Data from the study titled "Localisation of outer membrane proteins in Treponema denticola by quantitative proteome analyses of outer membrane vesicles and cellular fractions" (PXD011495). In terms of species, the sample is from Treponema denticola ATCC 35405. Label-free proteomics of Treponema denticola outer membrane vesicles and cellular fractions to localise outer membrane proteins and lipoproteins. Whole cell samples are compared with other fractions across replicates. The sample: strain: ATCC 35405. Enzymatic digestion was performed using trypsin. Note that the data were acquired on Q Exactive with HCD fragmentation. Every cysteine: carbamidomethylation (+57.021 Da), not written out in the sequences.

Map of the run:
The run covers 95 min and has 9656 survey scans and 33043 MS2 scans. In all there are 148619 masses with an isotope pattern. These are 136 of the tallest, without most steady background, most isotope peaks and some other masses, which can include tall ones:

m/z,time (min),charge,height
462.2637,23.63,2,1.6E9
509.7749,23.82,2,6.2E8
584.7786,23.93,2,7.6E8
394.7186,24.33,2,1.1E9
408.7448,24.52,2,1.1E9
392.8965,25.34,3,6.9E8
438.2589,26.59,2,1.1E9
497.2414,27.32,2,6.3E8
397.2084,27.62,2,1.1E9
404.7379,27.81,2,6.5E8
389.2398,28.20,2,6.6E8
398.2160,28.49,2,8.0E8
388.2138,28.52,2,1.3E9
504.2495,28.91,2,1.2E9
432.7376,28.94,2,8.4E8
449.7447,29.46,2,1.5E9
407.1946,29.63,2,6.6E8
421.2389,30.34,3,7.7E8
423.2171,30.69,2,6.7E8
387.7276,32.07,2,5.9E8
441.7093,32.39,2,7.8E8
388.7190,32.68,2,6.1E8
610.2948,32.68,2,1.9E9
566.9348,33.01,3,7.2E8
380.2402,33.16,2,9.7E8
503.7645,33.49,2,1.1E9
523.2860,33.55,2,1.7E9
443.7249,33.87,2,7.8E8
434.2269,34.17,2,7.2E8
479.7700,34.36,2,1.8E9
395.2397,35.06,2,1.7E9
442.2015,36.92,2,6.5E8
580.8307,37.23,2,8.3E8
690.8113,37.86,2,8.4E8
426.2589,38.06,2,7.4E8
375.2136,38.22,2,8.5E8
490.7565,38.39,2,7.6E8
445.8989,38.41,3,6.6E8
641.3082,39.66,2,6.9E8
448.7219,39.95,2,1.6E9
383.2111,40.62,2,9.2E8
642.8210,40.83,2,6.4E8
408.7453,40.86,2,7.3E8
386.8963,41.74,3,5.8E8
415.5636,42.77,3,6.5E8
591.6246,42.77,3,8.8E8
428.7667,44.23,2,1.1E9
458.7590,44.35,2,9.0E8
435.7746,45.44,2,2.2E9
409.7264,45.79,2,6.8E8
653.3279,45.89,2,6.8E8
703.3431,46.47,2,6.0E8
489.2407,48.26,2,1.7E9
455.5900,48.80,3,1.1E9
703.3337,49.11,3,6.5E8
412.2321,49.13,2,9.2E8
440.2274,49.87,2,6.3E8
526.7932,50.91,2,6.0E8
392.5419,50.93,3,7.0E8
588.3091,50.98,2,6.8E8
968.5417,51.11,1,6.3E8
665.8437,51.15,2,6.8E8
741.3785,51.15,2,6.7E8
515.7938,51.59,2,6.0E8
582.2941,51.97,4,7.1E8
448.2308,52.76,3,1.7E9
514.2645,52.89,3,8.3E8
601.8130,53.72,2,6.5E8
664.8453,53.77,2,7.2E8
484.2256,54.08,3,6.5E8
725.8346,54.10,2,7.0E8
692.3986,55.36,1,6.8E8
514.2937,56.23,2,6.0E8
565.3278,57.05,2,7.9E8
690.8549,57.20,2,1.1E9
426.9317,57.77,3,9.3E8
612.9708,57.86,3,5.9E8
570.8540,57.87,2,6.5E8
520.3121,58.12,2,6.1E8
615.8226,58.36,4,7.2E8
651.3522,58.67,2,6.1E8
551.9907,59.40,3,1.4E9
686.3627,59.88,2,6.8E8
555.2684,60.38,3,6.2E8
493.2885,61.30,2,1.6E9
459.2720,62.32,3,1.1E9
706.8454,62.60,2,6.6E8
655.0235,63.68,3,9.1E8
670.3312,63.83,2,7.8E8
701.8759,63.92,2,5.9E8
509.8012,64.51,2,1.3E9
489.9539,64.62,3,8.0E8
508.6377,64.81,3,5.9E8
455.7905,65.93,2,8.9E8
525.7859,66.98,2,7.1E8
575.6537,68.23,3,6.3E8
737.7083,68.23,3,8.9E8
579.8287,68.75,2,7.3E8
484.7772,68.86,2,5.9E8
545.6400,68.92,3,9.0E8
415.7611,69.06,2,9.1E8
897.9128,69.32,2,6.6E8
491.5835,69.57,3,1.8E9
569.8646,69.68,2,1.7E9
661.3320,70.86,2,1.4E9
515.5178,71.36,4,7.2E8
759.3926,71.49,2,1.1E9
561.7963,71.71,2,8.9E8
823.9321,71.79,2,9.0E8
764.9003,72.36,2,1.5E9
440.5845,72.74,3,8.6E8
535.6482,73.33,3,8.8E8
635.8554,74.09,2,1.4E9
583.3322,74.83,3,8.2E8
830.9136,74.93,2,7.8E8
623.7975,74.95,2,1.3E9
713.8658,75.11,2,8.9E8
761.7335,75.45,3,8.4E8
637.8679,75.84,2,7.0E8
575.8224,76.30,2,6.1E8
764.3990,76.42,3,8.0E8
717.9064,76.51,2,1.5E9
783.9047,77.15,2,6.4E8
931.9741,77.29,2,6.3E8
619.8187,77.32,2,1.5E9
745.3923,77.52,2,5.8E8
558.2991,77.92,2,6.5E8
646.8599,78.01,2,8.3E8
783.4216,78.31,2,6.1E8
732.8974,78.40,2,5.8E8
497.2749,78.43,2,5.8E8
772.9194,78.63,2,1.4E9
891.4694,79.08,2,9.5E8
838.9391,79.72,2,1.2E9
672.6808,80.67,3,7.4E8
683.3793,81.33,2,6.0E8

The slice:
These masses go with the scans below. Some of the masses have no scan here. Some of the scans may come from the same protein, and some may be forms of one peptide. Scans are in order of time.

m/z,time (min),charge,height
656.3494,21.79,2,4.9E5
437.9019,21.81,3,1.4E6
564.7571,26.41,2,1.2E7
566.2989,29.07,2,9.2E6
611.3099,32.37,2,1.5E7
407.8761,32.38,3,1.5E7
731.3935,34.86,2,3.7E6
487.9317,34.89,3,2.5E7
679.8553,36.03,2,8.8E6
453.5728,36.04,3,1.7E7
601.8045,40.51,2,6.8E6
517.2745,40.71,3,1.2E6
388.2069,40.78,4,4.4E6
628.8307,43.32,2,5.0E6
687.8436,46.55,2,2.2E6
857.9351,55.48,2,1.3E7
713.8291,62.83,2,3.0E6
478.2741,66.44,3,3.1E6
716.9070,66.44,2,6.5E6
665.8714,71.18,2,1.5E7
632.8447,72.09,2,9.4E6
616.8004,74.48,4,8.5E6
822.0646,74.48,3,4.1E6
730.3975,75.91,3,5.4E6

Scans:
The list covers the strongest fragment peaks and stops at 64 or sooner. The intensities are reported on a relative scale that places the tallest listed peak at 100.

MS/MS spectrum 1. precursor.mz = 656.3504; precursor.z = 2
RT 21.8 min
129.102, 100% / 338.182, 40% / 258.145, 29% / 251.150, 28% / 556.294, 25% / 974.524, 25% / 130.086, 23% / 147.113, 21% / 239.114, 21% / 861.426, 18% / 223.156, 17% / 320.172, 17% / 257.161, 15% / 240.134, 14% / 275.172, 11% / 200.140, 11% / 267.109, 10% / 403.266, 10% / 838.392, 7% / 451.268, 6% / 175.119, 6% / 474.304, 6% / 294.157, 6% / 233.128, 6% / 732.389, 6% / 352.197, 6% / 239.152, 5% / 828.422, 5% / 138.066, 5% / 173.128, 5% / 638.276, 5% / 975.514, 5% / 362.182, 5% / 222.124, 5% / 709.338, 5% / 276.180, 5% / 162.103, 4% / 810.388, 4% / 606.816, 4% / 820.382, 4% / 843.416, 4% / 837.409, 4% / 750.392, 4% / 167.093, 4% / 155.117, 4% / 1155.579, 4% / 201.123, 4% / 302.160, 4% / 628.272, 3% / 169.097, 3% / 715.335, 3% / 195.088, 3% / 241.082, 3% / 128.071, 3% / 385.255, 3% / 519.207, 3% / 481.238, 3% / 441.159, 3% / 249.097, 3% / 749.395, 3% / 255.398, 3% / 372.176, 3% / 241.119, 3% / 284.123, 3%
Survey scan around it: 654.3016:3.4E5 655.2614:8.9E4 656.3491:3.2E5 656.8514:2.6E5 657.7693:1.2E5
Best candidate: VTHLEEEAKQK (confident)
From: Uncharacterized protein (TDE_2293, Q73KC5)
Annotation:
- y1-H2O, 129.102
- y1-NH3, 130.086
- y1, 147.113
- a2, 173.128
- internal AK, 200.140
- b2, 201.123
- internal HL-CO, 223.156
- internal TH, 239.114
- internal HL, 251.150
- y2-H2O, 257.161
- y2-NH3, 258.145
- y2, 275.172
- b3-H2O, 320.172
- b3, 338.182
- internal THL, 352.197
- internal LEE, 372.176
- y3-H2O, 385.255
- y3, 403.266
- b4, 451.268
- y4, 474.304
- internal THLE, 481.238
- y9++, 556.294
- y10++, 606.816
- y6, 732.389
- b7-H2O, 820.382
- b7, 838.392
- y7-H2O, 843.416
- y7, 861.426
- y8, 974.524

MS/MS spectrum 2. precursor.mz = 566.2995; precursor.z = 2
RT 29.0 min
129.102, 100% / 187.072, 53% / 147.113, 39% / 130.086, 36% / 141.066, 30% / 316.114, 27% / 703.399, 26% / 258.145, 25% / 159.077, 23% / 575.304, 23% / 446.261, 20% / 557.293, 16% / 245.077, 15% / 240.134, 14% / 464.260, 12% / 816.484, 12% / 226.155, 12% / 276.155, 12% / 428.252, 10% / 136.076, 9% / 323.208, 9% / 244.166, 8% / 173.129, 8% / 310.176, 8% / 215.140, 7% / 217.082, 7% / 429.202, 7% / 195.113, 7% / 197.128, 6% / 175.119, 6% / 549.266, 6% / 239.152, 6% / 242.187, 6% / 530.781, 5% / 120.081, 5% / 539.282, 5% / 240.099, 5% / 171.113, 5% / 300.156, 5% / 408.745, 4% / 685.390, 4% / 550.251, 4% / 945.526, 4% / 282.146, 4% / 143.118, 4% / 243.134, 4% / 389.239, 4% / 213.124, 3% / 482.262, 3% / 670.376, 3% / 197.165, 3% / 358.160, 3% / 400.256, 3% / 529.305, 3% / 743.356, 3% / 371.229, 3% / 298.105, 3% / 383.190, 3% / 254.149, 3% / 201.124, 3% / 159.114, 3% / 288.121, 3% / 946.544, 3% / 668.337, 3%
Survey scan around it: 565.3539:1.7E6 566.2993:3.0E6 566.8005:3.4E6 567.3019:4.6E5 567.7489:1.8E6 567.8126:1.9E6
Best candidate: ADELKEGLEK (confident)
From: Uncharacterized protein (TDE_2293, Q73KC5)
Annotation:
- y1-H2O, 129.102
- y1-NH3, 130.086
- internal GL-CO, 143.118
- y1, 147.113
- a2, 159.077
- internal GL, 171.113
- b2, 187.072
- internal EL-CO, 215.140
- internal DE-CO, 217.082
- internal LK, 242.187
- internal EL, 243.134
- internal DE, 245.077
- y2-H2O, 258.145
- y2, 276.155
- internal EGL-H2O, 282.146
- a3, 288.121
- b3-H2O, 298.105
- internal EGL, 300.156
- b3, 316.114
- internal DEL, 358.160
- y3-H2O, 371.229
- y3, 389.239
- y7++, 408.745
- y4-H2O, 428.252
- b4, 429.202
- y4, 446.261
- y8-H2O++, 464.260
- y9++, 530.781
- b5-H2O, 539.282
- b5, 557.293
- y5, 575.304
- y6-H2O, 685.390
- y6, 703.399
- b7, 743.356
- y7, 816.484
- y8, 945.526

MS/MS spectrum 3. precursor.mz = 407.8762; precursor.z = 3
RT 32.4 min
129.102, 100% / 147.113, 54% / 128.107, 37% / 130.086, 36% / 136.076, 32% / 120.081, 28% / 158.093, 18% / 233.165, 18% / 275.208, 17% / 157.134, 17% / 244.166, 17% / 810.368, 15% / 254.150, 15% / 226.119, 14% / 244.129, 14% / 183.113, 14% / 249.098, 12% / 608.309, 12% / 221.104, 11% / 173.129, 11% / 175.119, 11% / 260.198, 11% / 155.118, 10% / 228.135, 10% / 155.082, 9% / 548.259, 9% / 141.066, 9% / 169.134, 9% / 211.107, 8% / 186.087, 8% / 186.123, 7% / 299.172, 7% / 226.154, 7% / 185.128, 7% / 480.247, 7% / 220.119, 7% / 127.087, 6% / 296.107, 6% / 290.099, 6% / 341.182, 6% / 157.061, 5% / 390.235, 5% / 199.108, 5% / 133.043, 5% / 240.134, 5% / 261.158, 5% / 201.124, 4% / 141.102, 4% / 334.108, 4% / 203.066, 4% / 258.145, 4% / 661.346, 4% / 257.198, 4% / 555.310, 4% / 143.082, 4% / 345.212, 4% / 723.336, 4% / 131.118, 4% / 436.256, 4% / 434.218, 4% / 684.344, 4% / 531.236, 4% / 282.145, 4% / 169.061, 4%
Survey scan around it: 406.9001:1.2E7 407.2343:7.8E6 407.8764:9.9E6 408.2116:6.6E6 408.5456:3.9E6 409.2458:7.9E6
Best candidate: LNALSDSMDKK (confident)
From: Uncharacterized protein (TDE_2293, Q73KC5)
Annotation:
- y1-H2O, 129.102
- y1-NH3, 130.086
- y1, 147.113
- b2-NH3, 211.107
- b2, 228.135
- y2-H2O, 257.198
- y2, 275.208
- b3-NH3, 282.145
- internal SDS, 290.099
- b3, 299.172
- internal DSM, 334.108
- y3, 390.235
- y5, 608.309
- y6, 723.336
- y7, 810.368

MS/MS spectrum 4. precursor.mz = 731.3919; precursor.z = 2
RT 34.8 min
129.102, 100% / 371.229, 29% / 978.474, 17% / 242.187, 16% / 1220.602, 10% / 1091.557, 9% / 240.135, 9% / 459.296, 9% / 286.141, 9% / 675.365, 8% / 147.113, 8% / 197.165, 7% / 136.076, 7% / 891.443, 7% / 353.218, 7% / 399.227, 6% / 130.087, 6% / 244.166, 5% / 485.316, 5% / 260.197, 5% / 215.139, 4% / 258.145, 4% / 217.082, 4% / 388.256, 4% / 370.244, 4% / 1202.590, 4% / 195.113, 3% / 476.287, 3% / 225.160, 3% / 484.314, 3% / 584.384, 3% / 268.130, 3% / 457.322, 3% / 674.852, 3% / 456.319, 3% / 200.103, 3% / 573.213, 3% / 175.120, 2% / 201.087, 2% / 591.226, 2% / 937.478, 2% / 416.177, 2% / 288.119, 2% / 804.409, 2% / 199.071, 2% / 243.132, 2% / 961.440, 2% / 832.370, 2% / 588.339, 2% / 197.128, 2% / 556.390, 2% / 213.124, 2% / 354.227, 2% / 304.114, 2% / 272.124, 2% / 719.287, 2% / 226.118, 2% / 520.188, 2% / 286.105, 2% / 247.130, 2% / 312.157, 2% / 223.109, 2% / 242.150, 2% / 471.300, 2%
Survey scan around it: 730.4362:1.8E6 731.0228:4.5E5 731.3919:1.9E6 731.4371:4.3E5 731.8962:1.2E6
Best candidate: LKEISSESEAQLK (confident)
From: Uncharacterized protein (TDE_2293, Q73KC5)
Annotation:
- y1-H2O, 129.102
- y1-NH3, 130.087
- y1, 147.113
- b2-NH3, 225.160
- b2, 242.187
- y2, 260.197
- internal SSE-H2O, 286.105
- internal SEA, 288.119
- internal SSE, 304.114
- b3-H2O, 353.218
- y3-H2O, 370.244
- b3, 371.229
- y3, 388.256
- internal SEAQ, 416.177
- a4, 456.319
- y4, 459.296
- b4, 484.314
- y5, 588.339
- y12++, 674.852
- y6, 675.365
- y7, 804.409
- y8, 891.443
- y9-NH3, 961.440
- y9, 978.474
- y10, 1091.557
- b11, 1202.590
- y11, 1220.602

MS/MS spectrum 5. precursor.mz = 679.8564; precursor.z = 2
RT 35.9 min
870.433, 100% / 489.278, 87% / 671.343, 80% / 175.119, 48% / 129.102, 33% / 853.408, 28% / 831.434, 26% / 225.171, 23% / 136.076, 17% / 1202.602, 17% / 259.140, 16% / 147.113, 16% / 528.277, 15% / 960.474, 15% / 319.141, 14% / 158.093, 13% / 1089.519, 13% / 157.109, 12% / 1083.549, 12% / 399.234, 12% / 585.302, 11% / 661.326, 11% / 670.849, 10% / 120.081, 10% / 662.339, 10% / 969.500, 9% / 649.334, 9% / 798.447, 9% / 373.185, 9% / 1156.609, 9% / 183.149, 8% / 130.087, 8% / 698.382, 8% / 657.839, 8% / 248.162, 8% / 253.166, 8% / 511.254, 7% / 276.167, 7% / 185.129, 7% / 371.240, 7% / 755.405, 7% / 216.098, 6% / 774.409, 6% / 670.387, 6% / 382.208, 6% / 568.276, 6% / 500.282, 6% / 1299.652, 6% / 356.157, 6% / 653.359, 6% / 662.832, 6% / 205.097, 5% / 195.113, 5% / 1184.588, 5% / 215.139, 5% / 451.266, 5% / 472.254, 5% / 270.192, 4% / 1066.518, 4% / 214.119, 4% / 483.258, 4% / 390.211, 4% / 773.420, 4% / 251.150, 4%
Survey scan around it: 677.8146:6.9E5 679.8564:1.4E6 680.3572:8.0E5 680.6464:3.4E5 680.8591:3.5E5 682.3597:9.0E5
Best candidate: RLEEGIGDVNTR (confident)
From: Uncharacterized protein (TDE_2293, Q73KC5)
Annotation:
- y1-H2O, 157.109
- y1-NH3, 158.093
- y1, 175.119
- internal VN, 214.119
- internal NT, 216.098
- b2-NH3, 253.166
- y2-NH3, 259.140
- b2, 270.192
- y2, 276.167
- a3, 371.240
- y3-NH3, 373.185
- b3-NH3, 382.208
- y3, 390.211
- b3, 399.234
- y4-NH3, 472.254
- y4, 489.278
- a4, 500.282
- b4-NH3, 511.254
- b4, 528.277
- b5-NH3, 568.276
- b5, 585.302
- y6, 661.326
- a6, 670.387
- parent-H2O++, 670.849
- parent-NH3++, 671.343
- b6, 698.382
- b7, 755.405
- y7, 774.409
- y8, 831.434
- b8-NH3, 853.408
- b8, 870.433
- y9, 960.474
- b9, 969.500
- b10-NH3, 1066.518
- b10, 1083.549
- y10, 1089.519
- b11, 1184.588
- y11, 1202.602

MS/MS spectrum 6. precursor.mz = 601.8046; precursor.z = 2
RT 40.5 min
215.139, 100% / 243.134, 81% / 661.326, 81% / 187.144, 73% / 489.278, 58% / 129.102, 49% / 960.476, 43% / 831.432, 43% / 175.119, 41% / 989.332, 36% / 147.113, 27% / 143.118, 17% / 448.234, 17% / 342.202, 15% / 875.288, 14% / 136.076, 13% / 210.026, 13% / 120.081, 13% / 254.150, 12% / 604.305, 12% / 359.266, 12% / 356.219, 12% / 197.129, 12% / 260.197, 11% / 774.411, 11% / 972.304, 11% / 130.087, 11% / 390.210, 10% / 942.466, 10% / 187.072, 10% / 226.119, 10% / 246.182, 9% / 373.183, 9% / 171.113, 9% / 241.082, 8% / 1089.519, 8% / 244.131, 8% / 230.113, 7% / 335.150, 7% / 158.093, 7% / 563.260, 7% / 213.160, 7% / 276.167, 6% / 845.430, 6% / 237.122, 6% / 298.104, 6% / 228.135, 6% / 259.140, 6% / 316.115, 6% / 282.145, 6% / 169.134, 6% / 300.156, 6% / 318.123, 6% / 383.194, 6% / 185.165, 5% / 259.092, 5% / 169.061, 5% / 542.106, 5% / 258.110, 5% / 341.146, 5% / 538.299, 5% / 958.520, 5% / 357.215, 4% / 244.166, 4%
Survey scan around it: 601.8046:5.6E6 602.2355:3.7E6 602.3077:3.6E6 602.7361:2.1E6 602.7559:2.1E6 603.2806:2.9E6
Compared with scan 5, this peptide measures about 156.10 Da lighter. The peaks in common include scan 5's y2, y3, y4, y6, y7, y8, y9 and y10. Moved by the same mass: scan 5's b3 to 243.134 (b2 here).
Best candidate: LEEGIGDVNTR (confident)
From: Uncharacterized protein (TDE_2293, Q73KC5)
Annotation:
- internal GI-CO, 143.118
- y1-NH3, 158.093
- internal EG-H2O, 169.061
- internal GI, 171.113
- y1, 175.119
- internal EG, 187.072
- a2, 215.139
- internal GIG, 228.135
- internal EE-H2O, 241.082
- b2, 243.134
- internal EE, 259.092
- y2-NH3, 259.140
- y2, 276.167
- internal EGI-H2O, 282.145
- internal EEG-H2O, 298.104
- internal EGI, 300.156
- internal EEG, 316.115
- y3-NH3, 373.183
- y3, 390.210
- y4, 489.278
- y5, 604.305
- y6, 661.326
- y7, 774.411
- y8, 831.432
- y9-H2O, 942.466
- y9, 960.476
- y10, 1089.519

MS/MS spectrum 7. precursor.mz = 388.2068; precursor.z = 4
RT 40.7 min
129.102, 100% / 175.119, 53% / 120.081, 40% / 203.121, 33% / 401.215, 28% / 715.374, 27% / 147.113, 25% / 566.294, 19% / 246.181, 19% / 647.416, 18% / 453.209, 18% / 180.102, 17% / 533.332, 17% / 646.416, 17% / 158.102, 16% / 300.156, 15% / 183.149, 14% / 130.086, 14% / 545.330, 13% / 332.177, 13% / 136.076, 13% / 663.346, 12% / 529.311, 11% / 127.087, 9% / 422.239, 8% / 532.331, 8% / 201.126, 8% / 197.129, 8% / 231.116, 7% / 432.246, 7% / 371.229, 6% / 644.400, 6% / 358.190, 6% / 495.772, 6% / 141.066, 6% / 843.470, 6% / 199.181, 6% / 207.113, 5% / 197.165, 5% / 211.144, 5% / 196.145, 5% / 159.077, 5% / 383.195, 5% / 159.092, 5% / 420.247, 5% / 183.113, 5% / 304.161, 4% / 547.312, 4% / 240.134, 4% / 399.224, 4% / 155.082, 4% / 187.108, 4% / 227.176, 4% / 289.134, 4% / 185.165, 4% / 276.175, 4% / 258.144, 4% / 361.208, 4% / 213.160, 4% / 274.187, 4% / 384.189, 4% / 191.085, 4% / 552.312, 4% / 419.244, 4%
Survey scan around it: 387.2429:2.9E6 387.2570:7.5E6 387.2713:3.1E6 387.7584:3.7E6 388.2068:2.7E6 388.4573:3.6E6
Best candidate: LM[Oxidation]ADLFKGEKPER (confident)
From: Uncharacterized protein (TDE_2293, Q73KC5)
Annotation:
- immonium F, 120.081
- y1, 175.119
- b2-CH4SO, 197.129
- internal ADL, 300.156
- y2, 304.161
- y6++, 358.190
- b4-CH4SO, 383.195
- y3-NH3, 384.189
- y3, 401.215
- y7++, 422.239
- y8++, 495.772
- y4, 529.311
- y9++, 552.312
- b10-H2O++, 566.294
- y6, 715.374
- y7, 843.470

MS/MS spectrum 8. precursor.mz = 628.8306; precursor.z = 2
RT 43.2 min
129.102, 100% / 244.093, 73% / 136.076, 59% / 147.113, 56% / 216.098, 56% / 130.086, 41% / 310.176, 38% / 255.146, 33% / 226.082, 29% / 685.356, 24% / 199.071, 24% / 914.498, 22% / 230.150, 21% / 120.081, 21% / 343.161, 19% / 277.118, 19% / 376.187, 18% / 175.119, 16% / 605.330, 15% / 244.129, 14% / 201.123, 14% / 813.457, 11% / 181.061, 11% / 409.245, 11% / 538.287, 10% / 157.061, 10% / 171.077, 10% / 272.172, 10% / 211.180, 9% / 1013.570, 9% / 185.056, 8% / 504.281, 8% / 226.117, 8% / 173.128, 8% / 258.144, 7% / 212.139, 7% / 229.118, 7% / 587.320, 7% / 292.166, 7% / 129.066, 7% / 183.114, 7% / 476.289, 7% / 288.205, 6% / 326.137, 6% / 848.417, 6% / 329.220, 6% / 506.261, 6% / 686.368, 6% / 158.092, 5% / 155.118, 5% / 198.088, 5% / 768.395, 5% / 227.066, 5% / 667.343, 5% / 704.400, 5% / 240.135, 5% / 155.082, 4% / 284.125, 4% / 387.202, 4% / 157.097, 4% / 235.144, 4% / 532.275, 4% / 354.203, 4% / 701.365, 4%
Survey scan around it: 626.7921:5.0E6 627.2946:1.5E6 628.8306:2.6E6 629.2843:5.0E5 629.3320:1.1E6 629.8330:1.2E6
Best candidate: NEVTKFEVYK (confident)
From: Uncharacterized protein (TDE_2293, Q73KC5)
Annotation:
- immonium F, 120.081
- y1-H2O, 129.102
- y1-NH3, 130.086
- immonium Y, 136.076
- y1, 147.113
- internal VT-CO, 173.128
- internal VT-H2O, 183.114
- internal VT, 201.123
- internal TK-H2O, 212.139
- a2, 216.098
- b2-H2O, 226.082
- b2-NH3, 227.066
- internal EV, 229.118
- internal TK, 230.150
- b2, 244.093
- internal FE, 277.118
- y2-H2O, 292.166
- y2, 310.176
- b3-NH3, 326.137
- internal VTK, 329.220
- b3, 343.161
- internal FEV, 376.187
- y3, 409.245
- internal VTKF, 476.289
- internal KFEV, 504.281
- internal TKFE, 506.261
- y4, 538.287
- y5-H2O, 667.343
- y5, 685.356
- b6-H2O, 701.365
- y6, 813.457
- b7, 848.417
- y7, 914.498
- y8, 1013.570

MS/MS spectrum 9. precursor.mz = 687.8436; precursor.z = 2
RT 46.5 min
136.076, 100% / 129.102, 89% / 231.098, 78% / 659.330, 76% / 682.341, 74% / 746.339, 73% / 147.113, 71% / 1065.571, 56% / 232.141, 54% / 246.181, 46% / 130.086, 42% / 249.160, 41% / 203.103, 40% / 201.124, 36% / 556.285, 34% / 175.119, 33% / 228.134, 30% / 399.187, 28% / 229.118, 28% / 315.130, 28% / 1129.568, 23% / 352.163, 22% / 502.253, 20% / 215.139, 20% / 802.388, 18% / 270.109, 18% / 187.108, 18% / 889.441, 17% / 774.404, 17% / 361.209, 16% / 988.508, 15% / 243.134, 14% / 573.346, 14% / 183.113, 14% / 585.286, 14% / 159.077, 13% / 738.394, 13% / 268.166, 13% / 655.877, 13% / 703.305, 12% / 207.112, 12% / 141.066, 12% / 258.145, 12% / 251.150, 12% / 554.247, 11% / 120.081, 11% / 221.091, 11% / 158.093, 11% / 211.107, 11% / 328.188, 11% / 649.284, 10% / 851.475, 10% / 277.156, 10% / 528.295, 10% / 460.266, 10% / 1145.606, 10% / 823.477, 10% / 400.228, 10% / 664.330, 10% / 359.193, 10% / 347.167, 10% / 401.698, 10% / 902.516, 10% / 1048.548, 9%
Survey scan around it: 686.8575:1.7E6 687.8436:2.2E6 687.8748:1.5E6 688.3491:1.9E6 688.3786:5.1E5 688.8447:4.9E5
Best candidate: TEVSVIPPEM[Oxidation]EK (fairly confident)
From: Uncharacterized protein (TDE_2293, Q73KC5)
Annotation:
- y1-H2O, 129.102
- y1-NH3, 130.086
- y1, 147.113
- a2, 203.103
- b2, 231.098
- y2-H2O, 258.145
- y3-CH4SO, 359.193
- b4-H2O, 399.187
- y5-CH4SO, 585.286
- y5, 649.284
- y6-CH4SO, 682.341
- y6, 746.339

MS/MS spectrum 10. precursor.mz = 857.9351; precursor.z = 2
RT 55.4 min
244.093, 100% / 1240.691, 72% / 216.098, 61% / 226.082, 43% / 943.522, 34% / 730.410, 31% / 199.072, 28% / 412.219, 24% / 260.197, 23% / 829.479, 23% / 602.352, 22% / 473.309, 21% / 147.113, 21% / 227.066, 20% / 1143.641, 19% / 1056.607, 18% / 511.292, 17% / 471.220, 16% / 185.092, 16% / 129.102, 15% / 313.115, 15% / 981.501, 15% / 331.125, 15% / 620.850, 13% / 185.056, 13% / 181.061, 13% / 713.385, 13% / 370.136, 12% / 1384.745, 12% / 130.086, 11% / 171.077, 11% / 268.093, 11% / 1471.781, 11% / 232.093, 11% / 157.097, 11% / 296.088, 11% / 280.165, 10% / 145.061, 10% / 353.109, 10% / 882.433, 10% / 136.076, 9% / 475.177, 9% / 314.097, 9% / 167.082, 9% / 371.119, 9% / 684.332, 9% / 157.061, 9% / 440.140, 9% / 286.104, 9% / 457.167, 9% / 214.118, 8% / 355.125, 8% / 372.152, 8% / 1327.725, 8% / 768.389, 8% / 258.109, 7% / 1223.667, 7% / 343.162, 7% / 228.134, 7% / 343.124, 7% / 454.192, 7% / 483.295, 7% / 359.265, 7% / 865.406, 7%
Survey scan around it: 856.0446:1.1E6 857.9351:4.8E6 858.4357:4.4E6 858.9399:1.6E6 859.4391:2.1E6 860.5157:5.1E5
Best candidate: NESGSPSLNVQENVLK (confident)
From: Uncharacterized protein (TDE_2293, Q73KC5)
Annotation:
- y1-H2O, 129.102
- y1-NH3, 130.086
- internal SG, 145.061
- y1, 147.113
- internal SP-CO, 157.097
- internal SP-H2O, 167.082
- internal SP, 185.092
- internal NV, 214.118
- a2, 216.098
- b2-H2O, 226.082
- b2-NH3, 227.066
- internal LN, 228.134
- internal SGS, 232.093
- b2, 244.093
- internal QE, 258.109
- y2, 260.197
- b3-H2O, 313.115
- b3-NH3, 314.097
- b3, 331.125
- internal ENV, 343.162
- y3, 359.265
- b4-H2O, 370.136
- b4-NH3, 371.119
- internal QEN, 372.152
- internal PSLN, 412.219
- b5-H2O, 457.167
- internal NVQE, 471.220
- y4, 473.309
- b5, 475.177
- internal PSLNV, 511.292
- y5, 602.352
- y11++, 620.850
- y6-NH3, 713.385
- y6, 730.410
- y7, 829.479
- y8, 943.522
- y9, 1056.607
- y10, 1143.641
- y11-NH3, 1223.667
- y11, 1240.691
- y12, 1327.725
- y13, 1384.745
- y14, 1471.781

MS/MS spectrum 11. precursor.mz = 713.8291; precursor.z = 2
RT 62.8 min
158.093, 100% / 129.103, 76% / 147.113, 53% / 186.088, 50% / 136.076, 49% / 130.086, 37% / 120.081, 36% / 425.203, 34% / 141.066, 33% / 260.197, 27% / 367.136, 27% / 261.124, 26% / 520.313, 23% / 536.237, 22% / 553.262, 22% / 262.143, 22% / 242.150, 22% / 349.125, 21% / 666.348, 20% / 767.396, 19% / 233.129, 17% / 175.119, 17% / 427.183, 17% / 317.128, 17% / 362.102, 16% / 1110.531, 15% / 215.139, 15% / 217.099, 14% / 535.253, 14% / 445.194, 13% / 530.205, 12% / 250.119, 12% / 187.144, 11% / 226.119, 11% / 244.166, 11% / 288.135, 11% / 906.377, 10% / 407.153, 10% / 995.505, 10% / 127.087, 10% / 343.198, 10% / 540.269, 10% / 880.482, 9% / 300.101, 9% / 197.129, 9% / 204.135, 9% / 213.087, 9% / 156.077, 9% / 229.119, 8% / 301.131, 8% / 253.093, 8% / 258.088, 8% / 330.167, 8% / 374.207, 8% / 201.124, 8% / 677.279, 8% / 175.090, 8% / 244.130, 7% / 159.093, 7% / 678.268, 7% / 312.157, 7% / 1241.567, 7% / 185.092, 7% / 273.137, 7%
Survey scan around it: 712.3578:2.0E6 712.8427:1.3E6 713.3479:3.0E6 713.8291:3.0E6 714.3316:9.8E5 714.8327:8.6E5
Best candidate: NAMDDLTLQYDK (confident)
From: Uncharacterized protein (TDE_2293, Q73KC5)
Annotation:
- y1-H2O, 129.103
- y1-NH3, 130.086
- immonium Y, 136.076
- y1, 147.113
- a2, 158.093
- b2, 186.088
- internal LT-CO, 187.144
- internal LT-H2O, 197.129
- internal DL-CO, 201.124
- internal LT, 215.139
- internal DL, 229.119
- internal LQ, 242.150
- y2-H2O, 244.130
- y2, 262.143
- b3-NH3, 300.101
- internal DLT-H2O, 312.157
- b3, 317.128
- internal DLT, 330.167
- internal TLQ, 343.198
- internal MDD, 362.102
- y3, 425.203
- internal DDLT, 445.194
- y4-H2O, 535.253
- y4-NH3, 536.237
- y4, 553.262
- y5, 666.348
- y6, 767.396
- y7, 880.482
- y8, 995.505
- y9, 1110.531
- y10, 1241.567

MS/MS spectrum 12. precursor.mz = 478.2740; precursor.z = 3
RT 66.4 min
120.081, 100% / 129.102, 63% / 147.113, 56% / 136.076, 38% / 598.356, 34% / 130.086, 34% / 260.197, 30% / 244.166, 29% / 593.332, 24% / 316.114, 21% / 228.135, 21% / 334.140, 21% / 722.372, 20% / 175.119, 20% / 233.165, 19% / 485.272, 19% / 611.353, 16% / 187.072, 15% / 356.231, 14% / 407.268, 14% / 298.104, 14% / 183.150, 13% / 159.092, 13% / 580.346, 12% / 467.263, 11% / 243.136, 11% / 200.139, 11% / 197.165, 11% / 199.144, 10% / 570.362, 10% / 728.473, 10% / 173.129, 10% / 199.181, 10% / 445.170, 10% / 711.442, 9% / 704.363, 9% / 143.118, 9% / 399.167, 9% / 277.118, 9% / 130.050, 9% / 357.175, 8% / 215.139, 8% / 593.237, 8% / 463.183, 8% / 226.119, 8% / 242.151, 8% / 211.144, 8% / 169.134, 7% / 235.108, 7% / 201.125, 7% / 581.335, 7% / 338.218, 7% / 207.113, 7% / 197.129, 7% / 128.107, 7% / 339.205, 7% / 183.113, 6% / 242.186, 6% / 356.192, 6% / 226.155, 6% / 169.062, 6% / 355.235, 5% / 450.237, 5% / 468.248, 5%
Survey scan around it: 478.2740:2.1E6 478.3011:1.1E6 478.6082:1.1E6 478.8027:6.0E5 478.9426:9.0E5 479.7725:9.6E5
Best candidate: KNIELLEGEFIK (confident)
From: Uncharacterized protein (TDE_2293, Q73KC5)
Annotation:
- immonium F, 120.081
- y1-H2O, 129.102
- y1-NH3, 130.086
- y1, 147.113
- internal EG-H2O, 169.062
- internal EG, 187.072
- internal NI-CO, 200.139
- internal IE-CO, 215.139
- b2-NH3, 226.119
- internal NI, 228.135
- y2-H2O, 242.186
- internal IE, 243.136
- y2, 260.197
- internal EF, 277.118
- internal EGE-H2O, 298.104
- internal EGE, 316.114
- internal GEF, 334.140
- b3-H2O, 338.218
- b3-NH3, 339.205
- b3, 356.231
- internal NIE, 357.175
- y3, 407.268
- internal EGEF, 463.183
- b4-H2O, 467.263
- b4-NH3, 468.248
- b4, 485.272
- a5, 570.362
- b5-H2O, 580.346
- b5-NH3, 581.335
- y5, 593.332
- b5, 598.356
- y6-H2O, 704.363
- b6, 711.442
- y6, 722.372

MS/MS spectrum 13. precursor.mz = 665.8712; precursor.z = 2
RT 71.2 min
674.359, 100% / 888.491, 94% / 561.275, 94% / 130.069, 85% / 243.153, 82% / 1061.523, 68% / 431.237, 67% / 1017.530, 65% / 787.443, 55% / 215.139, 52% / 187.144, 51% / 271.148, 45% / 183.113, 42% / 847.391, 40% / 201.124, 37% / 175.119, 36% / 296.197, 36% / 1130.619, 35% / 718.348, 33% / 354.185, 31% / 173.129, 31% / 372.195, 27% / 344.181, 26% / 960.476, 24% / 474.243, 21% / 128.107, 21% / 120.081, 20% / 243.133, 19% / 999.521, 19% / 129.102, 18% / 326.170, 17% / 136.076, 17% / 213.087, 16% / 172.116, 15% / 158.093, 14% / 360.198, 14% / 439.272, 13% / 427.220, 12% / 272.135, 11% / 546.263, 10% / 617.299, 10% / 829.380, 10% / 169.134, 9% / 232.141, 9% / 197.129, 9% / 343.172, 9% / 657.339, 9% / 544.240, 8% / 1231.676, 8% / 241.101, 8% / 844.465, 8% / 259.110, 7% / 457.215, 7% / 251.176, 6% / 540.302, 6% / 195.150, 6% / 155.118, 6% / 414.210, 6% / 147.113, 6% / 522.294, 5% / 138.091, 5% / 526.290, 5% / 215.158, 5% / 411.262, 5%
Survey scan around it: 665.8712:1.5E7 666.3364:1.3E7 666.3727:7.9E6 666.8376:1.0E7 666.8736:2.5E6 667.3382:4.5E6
Best candidate: VTLETLLSNQGR (confident)
From: Uncharacterized protein (TDE_2293, Q73KC5)
Annotation:
- y1-NH3, 158.093
- a2, 173.129
- y1, 175.119
- b2-H2O, 183.113
- internal TL-CO, 187.144
- internal TL-H2O, 197.129
- b2, 201.124
- internal TL, 215.139
- y2, 232.141
- internal LE, 243.133
- b3-H2O, 296.197
- internal TLE-H2O, 326.170
- y3-NH3, 343.172
- internal TLE, 344.181
- y3, 360.198
- y4-NH3, 457.215
- y4, 474.243
- b5-H2O, 526.290
- y5, 561.275
- y6-NH3, 657.339
- y6, 674.359
- y7, 787.443
- y8, 888.491
- y9-H2O, 999.521
- y9, 1017.530
- y10, 1130.619
- y11, 1231.676

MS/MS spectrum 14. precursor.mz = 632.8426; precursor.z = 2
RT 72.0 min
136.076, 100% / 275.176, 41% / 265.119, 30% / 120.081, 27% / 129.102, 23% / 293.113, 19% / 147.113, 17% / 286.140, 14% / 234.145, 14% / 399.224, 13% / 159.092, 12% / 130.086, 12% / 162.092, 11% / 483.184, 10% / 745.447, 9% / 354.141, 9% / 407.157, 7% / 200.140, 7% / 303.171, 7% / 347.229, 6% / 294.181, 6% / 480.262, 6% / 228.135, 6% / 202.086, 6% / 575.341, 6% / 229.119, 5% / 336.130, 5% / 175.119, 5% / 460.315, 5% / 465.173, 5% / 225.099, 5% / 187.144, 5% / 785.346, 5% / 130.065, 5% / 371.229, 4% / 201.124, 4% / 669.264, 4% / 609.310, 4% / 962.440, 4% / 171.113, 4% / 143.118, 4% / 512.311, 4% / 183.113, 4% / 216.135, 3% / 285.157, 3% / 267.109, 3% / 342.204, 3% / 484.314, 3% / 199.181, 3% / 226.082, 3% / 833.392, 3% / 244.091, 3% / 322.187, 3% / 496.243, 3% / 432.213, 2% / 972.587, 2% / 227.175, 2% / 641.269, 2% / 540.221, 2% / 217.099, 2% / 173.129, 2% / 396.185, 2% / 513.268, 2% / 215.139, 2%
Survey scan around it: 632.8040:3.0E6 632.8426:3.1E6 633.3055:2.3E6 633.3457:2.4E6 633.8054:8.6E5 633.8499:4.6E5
Best candidate: YENLGIDLISK (confident)
From: Transposase (putative) YhgA-like domain-containing protein (TDE_0975, Q73P24)
Annotation:
- y1-H2O, 129.102
- y1-NH3, 130.086
- immonium Y, 136.076
- internal LG-CO, 143.118
- y1, 147.113
- internal LG, 171.113
- internal IS-CO, 173.129
- internal IS-H2O, 183.113
- internal LI-CO, 199.181
- internal NL-CO, 200.140
- internal IS, 201.124
- y2-H2O, 216.135
- internal LI, 227.175
- internal NL, 228.135
- internal ID, 229.119
- y2, 234.145
- a2, 265.119
- internal NLG, 285.157
- internal GID, 286.140
- b2, 293.113
- internal IDL, 342.204
- y3, 347.229
- internal LGID, 399.224
- b3, 407.157
- y4, 460.315
- y5, 575.341
- y7, 745.447

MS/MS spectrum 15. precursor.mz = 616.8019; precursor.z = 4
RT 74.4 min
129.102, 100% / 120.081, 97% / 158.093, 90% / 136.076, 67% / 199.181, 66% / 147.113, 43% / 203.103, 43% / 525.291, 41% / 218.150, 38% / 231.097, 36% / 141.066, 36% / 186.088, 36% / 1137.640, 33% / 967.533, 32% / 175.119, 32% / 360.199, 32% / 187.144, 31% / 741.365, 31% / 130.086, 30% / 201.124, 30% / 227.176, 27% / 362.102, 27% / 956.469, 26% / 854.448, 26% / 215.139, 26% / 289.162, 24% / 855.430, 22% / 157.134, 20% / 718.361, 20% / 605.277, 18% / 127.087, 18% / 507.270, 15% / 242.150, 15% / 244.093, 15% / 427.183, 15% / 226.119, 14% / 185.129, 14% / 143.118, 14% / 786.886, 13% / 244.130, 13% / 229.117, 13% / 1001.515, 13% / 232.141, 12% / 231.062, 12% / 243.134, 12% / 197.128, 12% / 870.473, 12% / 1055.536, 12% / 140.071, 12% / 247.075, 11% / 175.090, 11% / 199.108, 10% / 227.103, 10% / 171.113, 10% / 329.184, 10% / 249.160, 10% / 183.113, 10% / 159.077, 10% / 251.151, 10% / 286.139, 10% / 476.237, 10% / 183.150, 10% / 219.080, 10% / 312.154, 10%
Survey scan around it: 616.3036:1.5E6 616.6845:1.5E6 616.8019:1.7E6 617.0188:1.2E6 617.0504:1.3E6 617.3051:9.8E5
Best candidate: NAMDDLTLQYDKVTHLEEEAK picked at isotope +1 (fairly confident)
From: Uncharacterized protein (TDE_2293, Q73KC5)
Annotation:
- y1-H2O, 129.102
- y1-NH3, 130.086
- immonium Y, 136.076
- y1, 147.113
- a2, 158.093
- b2, 186.088
- y2-NH3, 201.124
- y2, 218.150
- y3-H2O, 329.184
- internal MDD, 362.102
- y4, 476.237
- y5, 605.277
- y6, 718.361
- y13-NH3++, 786.886
- y7, 855.430
- y8, 956.469
- y9, 1055.536

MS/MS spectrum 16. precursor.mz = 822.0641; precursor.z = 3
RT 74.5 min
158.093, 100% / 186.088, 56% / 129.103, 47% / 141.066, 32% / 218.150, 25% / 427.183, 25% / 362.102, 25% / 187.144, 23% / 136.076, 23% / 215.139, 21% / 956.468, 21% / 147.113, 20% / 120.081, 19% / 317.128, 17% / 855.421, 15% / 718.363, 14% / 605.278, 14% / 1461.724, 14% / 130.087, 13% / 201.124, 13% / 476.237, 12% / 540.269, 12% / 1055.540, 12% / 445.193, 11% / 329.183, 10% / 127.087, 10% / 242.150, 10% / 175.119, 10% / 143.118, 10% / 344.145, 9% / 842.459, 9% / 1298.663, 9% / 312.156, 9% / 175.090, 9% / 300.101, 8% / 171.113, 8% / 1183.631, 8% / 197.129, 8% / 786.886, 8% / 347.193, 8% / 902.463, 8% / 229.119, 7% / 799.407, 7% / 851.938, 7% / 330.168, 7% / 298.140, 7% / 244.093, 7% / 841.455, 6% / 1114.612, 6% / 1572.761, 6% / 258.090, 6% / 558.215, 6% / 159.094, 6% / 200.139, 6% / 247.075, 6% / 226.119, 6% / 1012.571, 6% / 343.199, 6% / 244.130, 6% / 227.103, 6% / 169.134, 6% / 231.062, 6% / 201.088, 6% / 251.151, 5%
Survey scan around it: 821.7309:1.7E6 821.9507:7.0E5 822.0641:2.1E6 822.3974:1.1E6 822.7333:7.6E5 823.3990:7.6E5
Best candidate: NAMDDLTLQYDKVTHLEEEAK picked at isotope +1 (confident)
From: Uncharacterized protein (TDE_2293, Q73KC5)
Annotation:
- y1-H2O, 129.103
- y1-NH3, 130.087
- immonium Y, 136.076
- y1, 147.113
- a2, 158.093
- a2 isotope, 159.094
- b2, 186.088
- internal LT-CO, 187.144
- internal LT-H2O, 197.129
- y2-H2O, 200.139
- internal EA, 201.088
- y2-NH3, 201.124
- internal LT, 215.139
- y2, 218.150
- internal DL, 229.119
- internal DD, 231.062
- internal LQ, 242.150
- internal DK, 244.130
- internal MD, 247.075
- internal HL, 251.151
- b3-NH3, 300.101
- b3, 317.128
- y3-H2O, 329.183
- y3-NH3, 330.168
- internal TLQ, 343.199
- internal DDL, 344.145
- y3, 347.193
- internal MDD, 362.102
- internal DDLT, 445.193
- y4, 476.237
- y5, 605.278
- y6, 718.363
- y13-NH3++, 786.886
- y14++, 851.938
- y7, 855.421
- y15++, 902.463
- y8, 956.468
- y9, 1055.540
- y10, 1183.631
- y11, 1298.663
- y12, 1461.724
- y13-NH3, 1572.761

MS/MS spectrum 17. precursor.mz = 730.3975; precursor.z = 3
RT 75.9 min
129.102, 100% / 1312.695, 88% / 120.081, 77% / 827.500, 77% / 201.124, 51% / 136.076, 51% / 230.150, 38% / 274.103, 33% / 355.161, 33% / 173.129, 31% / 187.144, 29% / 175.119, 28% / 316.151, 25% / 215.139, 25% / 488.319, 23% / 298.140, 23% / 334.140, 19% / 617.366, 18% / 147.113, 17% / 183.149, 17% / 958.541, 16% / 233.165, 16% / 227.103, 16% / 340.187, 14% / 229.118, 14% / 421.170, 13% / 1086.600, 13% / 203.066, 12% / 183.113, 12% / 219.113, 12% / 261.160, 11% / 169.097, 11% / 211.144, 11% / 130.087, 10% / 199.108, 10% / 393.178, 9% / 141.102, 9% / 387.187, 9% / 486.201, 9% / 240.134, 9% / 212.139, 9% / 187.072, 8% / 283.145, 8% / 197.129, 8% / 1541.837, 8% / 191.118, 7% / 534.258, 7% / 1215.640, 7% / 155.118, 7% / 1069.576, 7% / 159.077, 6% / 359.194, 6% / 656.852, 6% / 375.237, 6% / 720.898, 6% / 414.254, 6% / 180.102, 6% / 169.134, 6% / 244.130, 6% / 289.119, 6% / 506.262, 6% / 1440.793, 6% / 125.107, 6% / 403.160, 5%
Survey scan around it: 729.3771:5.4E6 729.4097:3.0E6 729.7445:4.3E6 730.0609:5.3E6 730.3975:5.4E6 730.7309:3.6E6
Best candidate: LSDAFITKPEQMPLELTVR picked at isotope +1 (confident)
From: Transposase (putative) YhgA-like domain-containing protein (TDE_0975, Q73P24)
Annotation:
- immonium F, 120.081
- internal DA-CO, 159.077
- a2, 173.129
- y1, 175.119
- b2-H2O, 183.113
- internal PL-CO, 183.149
- internal DA, 187.072
- internal IT-CO, 187.144
- internal AF-CO, 191.118
- internal IT-H2O, 197.129
- internal PE-CO, 199.108
- b2, 201.124
- internal SD, 203.066
- internal PL, 211.144
- internal TK-H2O, 212.139
- internal IT, 215.139
- internal AF, 219.113
- internal PE, 227.103
- internal TK, 230.150
- internal FI-CO, 233.165
- internal FI, 261.160
- internal SDA, 274.103
- b3-H2O, 298.140
- b3, 316.151
- internal DAF, 334.140
- internal PLE, 340.187
- internal PEQ, 355.161
- a4, 359.194
- y3, 375.237
- b4, 387.187
- y7++, 414.254
- internal SDAF, 421.170
- internal PEQM, 486.201
- y4, 488.319
- a5, 506.262
- b5, 534.258
- y5, 617.366
- y11++, 656.852
- y12++, 720.898
- y7, 827.500
- y8, 958.541
- y9-NH3, 1069.576
- y9, 1086.600
- y10, 1215.640
- y11, 1312.695
- y12, 1440.793
- y13, 1541.837

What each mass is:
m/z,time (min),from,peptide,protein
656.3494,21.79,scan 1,VTHLEEEAKQK,Uncharacterized protein (Q73KC5)
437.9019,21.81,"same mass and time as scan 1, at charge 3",VTHLEEEAKQK,Uncharacterized protein (Q73KC5)
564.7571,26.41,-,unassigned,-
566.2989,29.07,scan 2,ADELKEGLEK,Uncharacterized protein (Q73KC5)
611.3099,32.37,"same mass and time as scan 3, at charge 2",LNALSDSMDKK,Uncharacterized protein (Q73KC5)
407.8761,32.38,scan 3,LNALSDSMDKK,Uncharacterized protein (Q73KC5)
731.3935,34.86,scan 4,LKEISSESEAQLK,Uncharacterized protein (Q73KC5)
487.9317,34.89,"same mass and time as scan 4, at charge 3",LKEISSESEAQLK,Uncharacterized protein (Q73KC5)
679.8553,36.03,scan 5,RLEEGIGDVNTR,Uncharacterized protein (Q73KC5)
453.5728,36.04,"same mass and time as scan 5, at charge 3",RLEEGIGDVNTR,Uncharacterized protein (Q73KC5)
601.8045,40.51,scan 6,LEEGIGDVNTR,Uncharacterized protein (Q73KC5)
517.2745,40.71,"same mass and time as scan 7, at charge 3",LM[Oxidation]ADLFKGEKPER,Uncharacterized protein (Q73KC5)
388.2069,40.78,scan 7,LM[Oxidation]ADLFKGEKPER,Uncharacterized protein (Q73KC5)
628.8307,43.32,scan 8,NEVTKFEVYK,Uncharacterized protein (Q73KC5)
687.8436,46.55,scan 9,TEVSVIPPEM[Oxidation]EK,Uncharacterized protein (Q73KC5)
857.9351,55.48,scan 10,NESGSPSLNVQENVLK,Uncharacterized protein (Q73KC5)
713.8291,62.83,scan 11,NAMDDLTLQYDK,Uncharacterized protein (Q73KC5)
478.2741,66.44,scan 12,KNIELLEGEFIK,Uncharacterized protein (Q73KC5)
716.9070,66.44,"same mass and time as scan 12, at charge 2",KNIELLEGEFIK,Uncharacterized protein (Q73KC5)
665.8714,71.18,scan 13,VTLETLLSNQGR,Uncharacterized protein (Q73KC5)
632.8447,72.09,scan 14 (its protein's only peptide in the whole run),YENLGIDLISK,Transposase (putative) YhgA-like domain-containing protein (Q73P24) (rests on one peptide)
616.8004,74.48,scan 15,NAMDDLTLQYDKVTHLEEEAK picked at isotope +1,Uncharacterized protein (Q73KC5)
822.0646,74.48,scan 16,NAMDDLTLQYDKVTHLEEEAK picked at isotope +1,Uncharacterized protein (Q73KC5)
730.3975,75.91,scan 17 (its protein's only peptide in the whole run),LSDAFITKPEQMPLELTVR picked at isotope +1,Transposase (putative) YhgA-like domain-containing protein (Q73P24) (rests on one peptide)

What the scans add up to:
- Scans 1, 2, 3, 4, 5, 6, 7, 8, 9, 10, 11, 12, 13, 15 and 16: 14 peptides of Uncharacterized protein (TDE_2293, Q73KC5). These scans cover residues 797-806, 813-845, 854-876, 896-907, 944-955, 958-969 and 1008-1049 of its 1081 residues.
- Scans 14 and 17: 2 peptides of Transposase (putative) YhgA-like domain-containing protein (TDE_0975, Q73P24). These scans cover residues 136-154 and 270-280 of its 292 residues.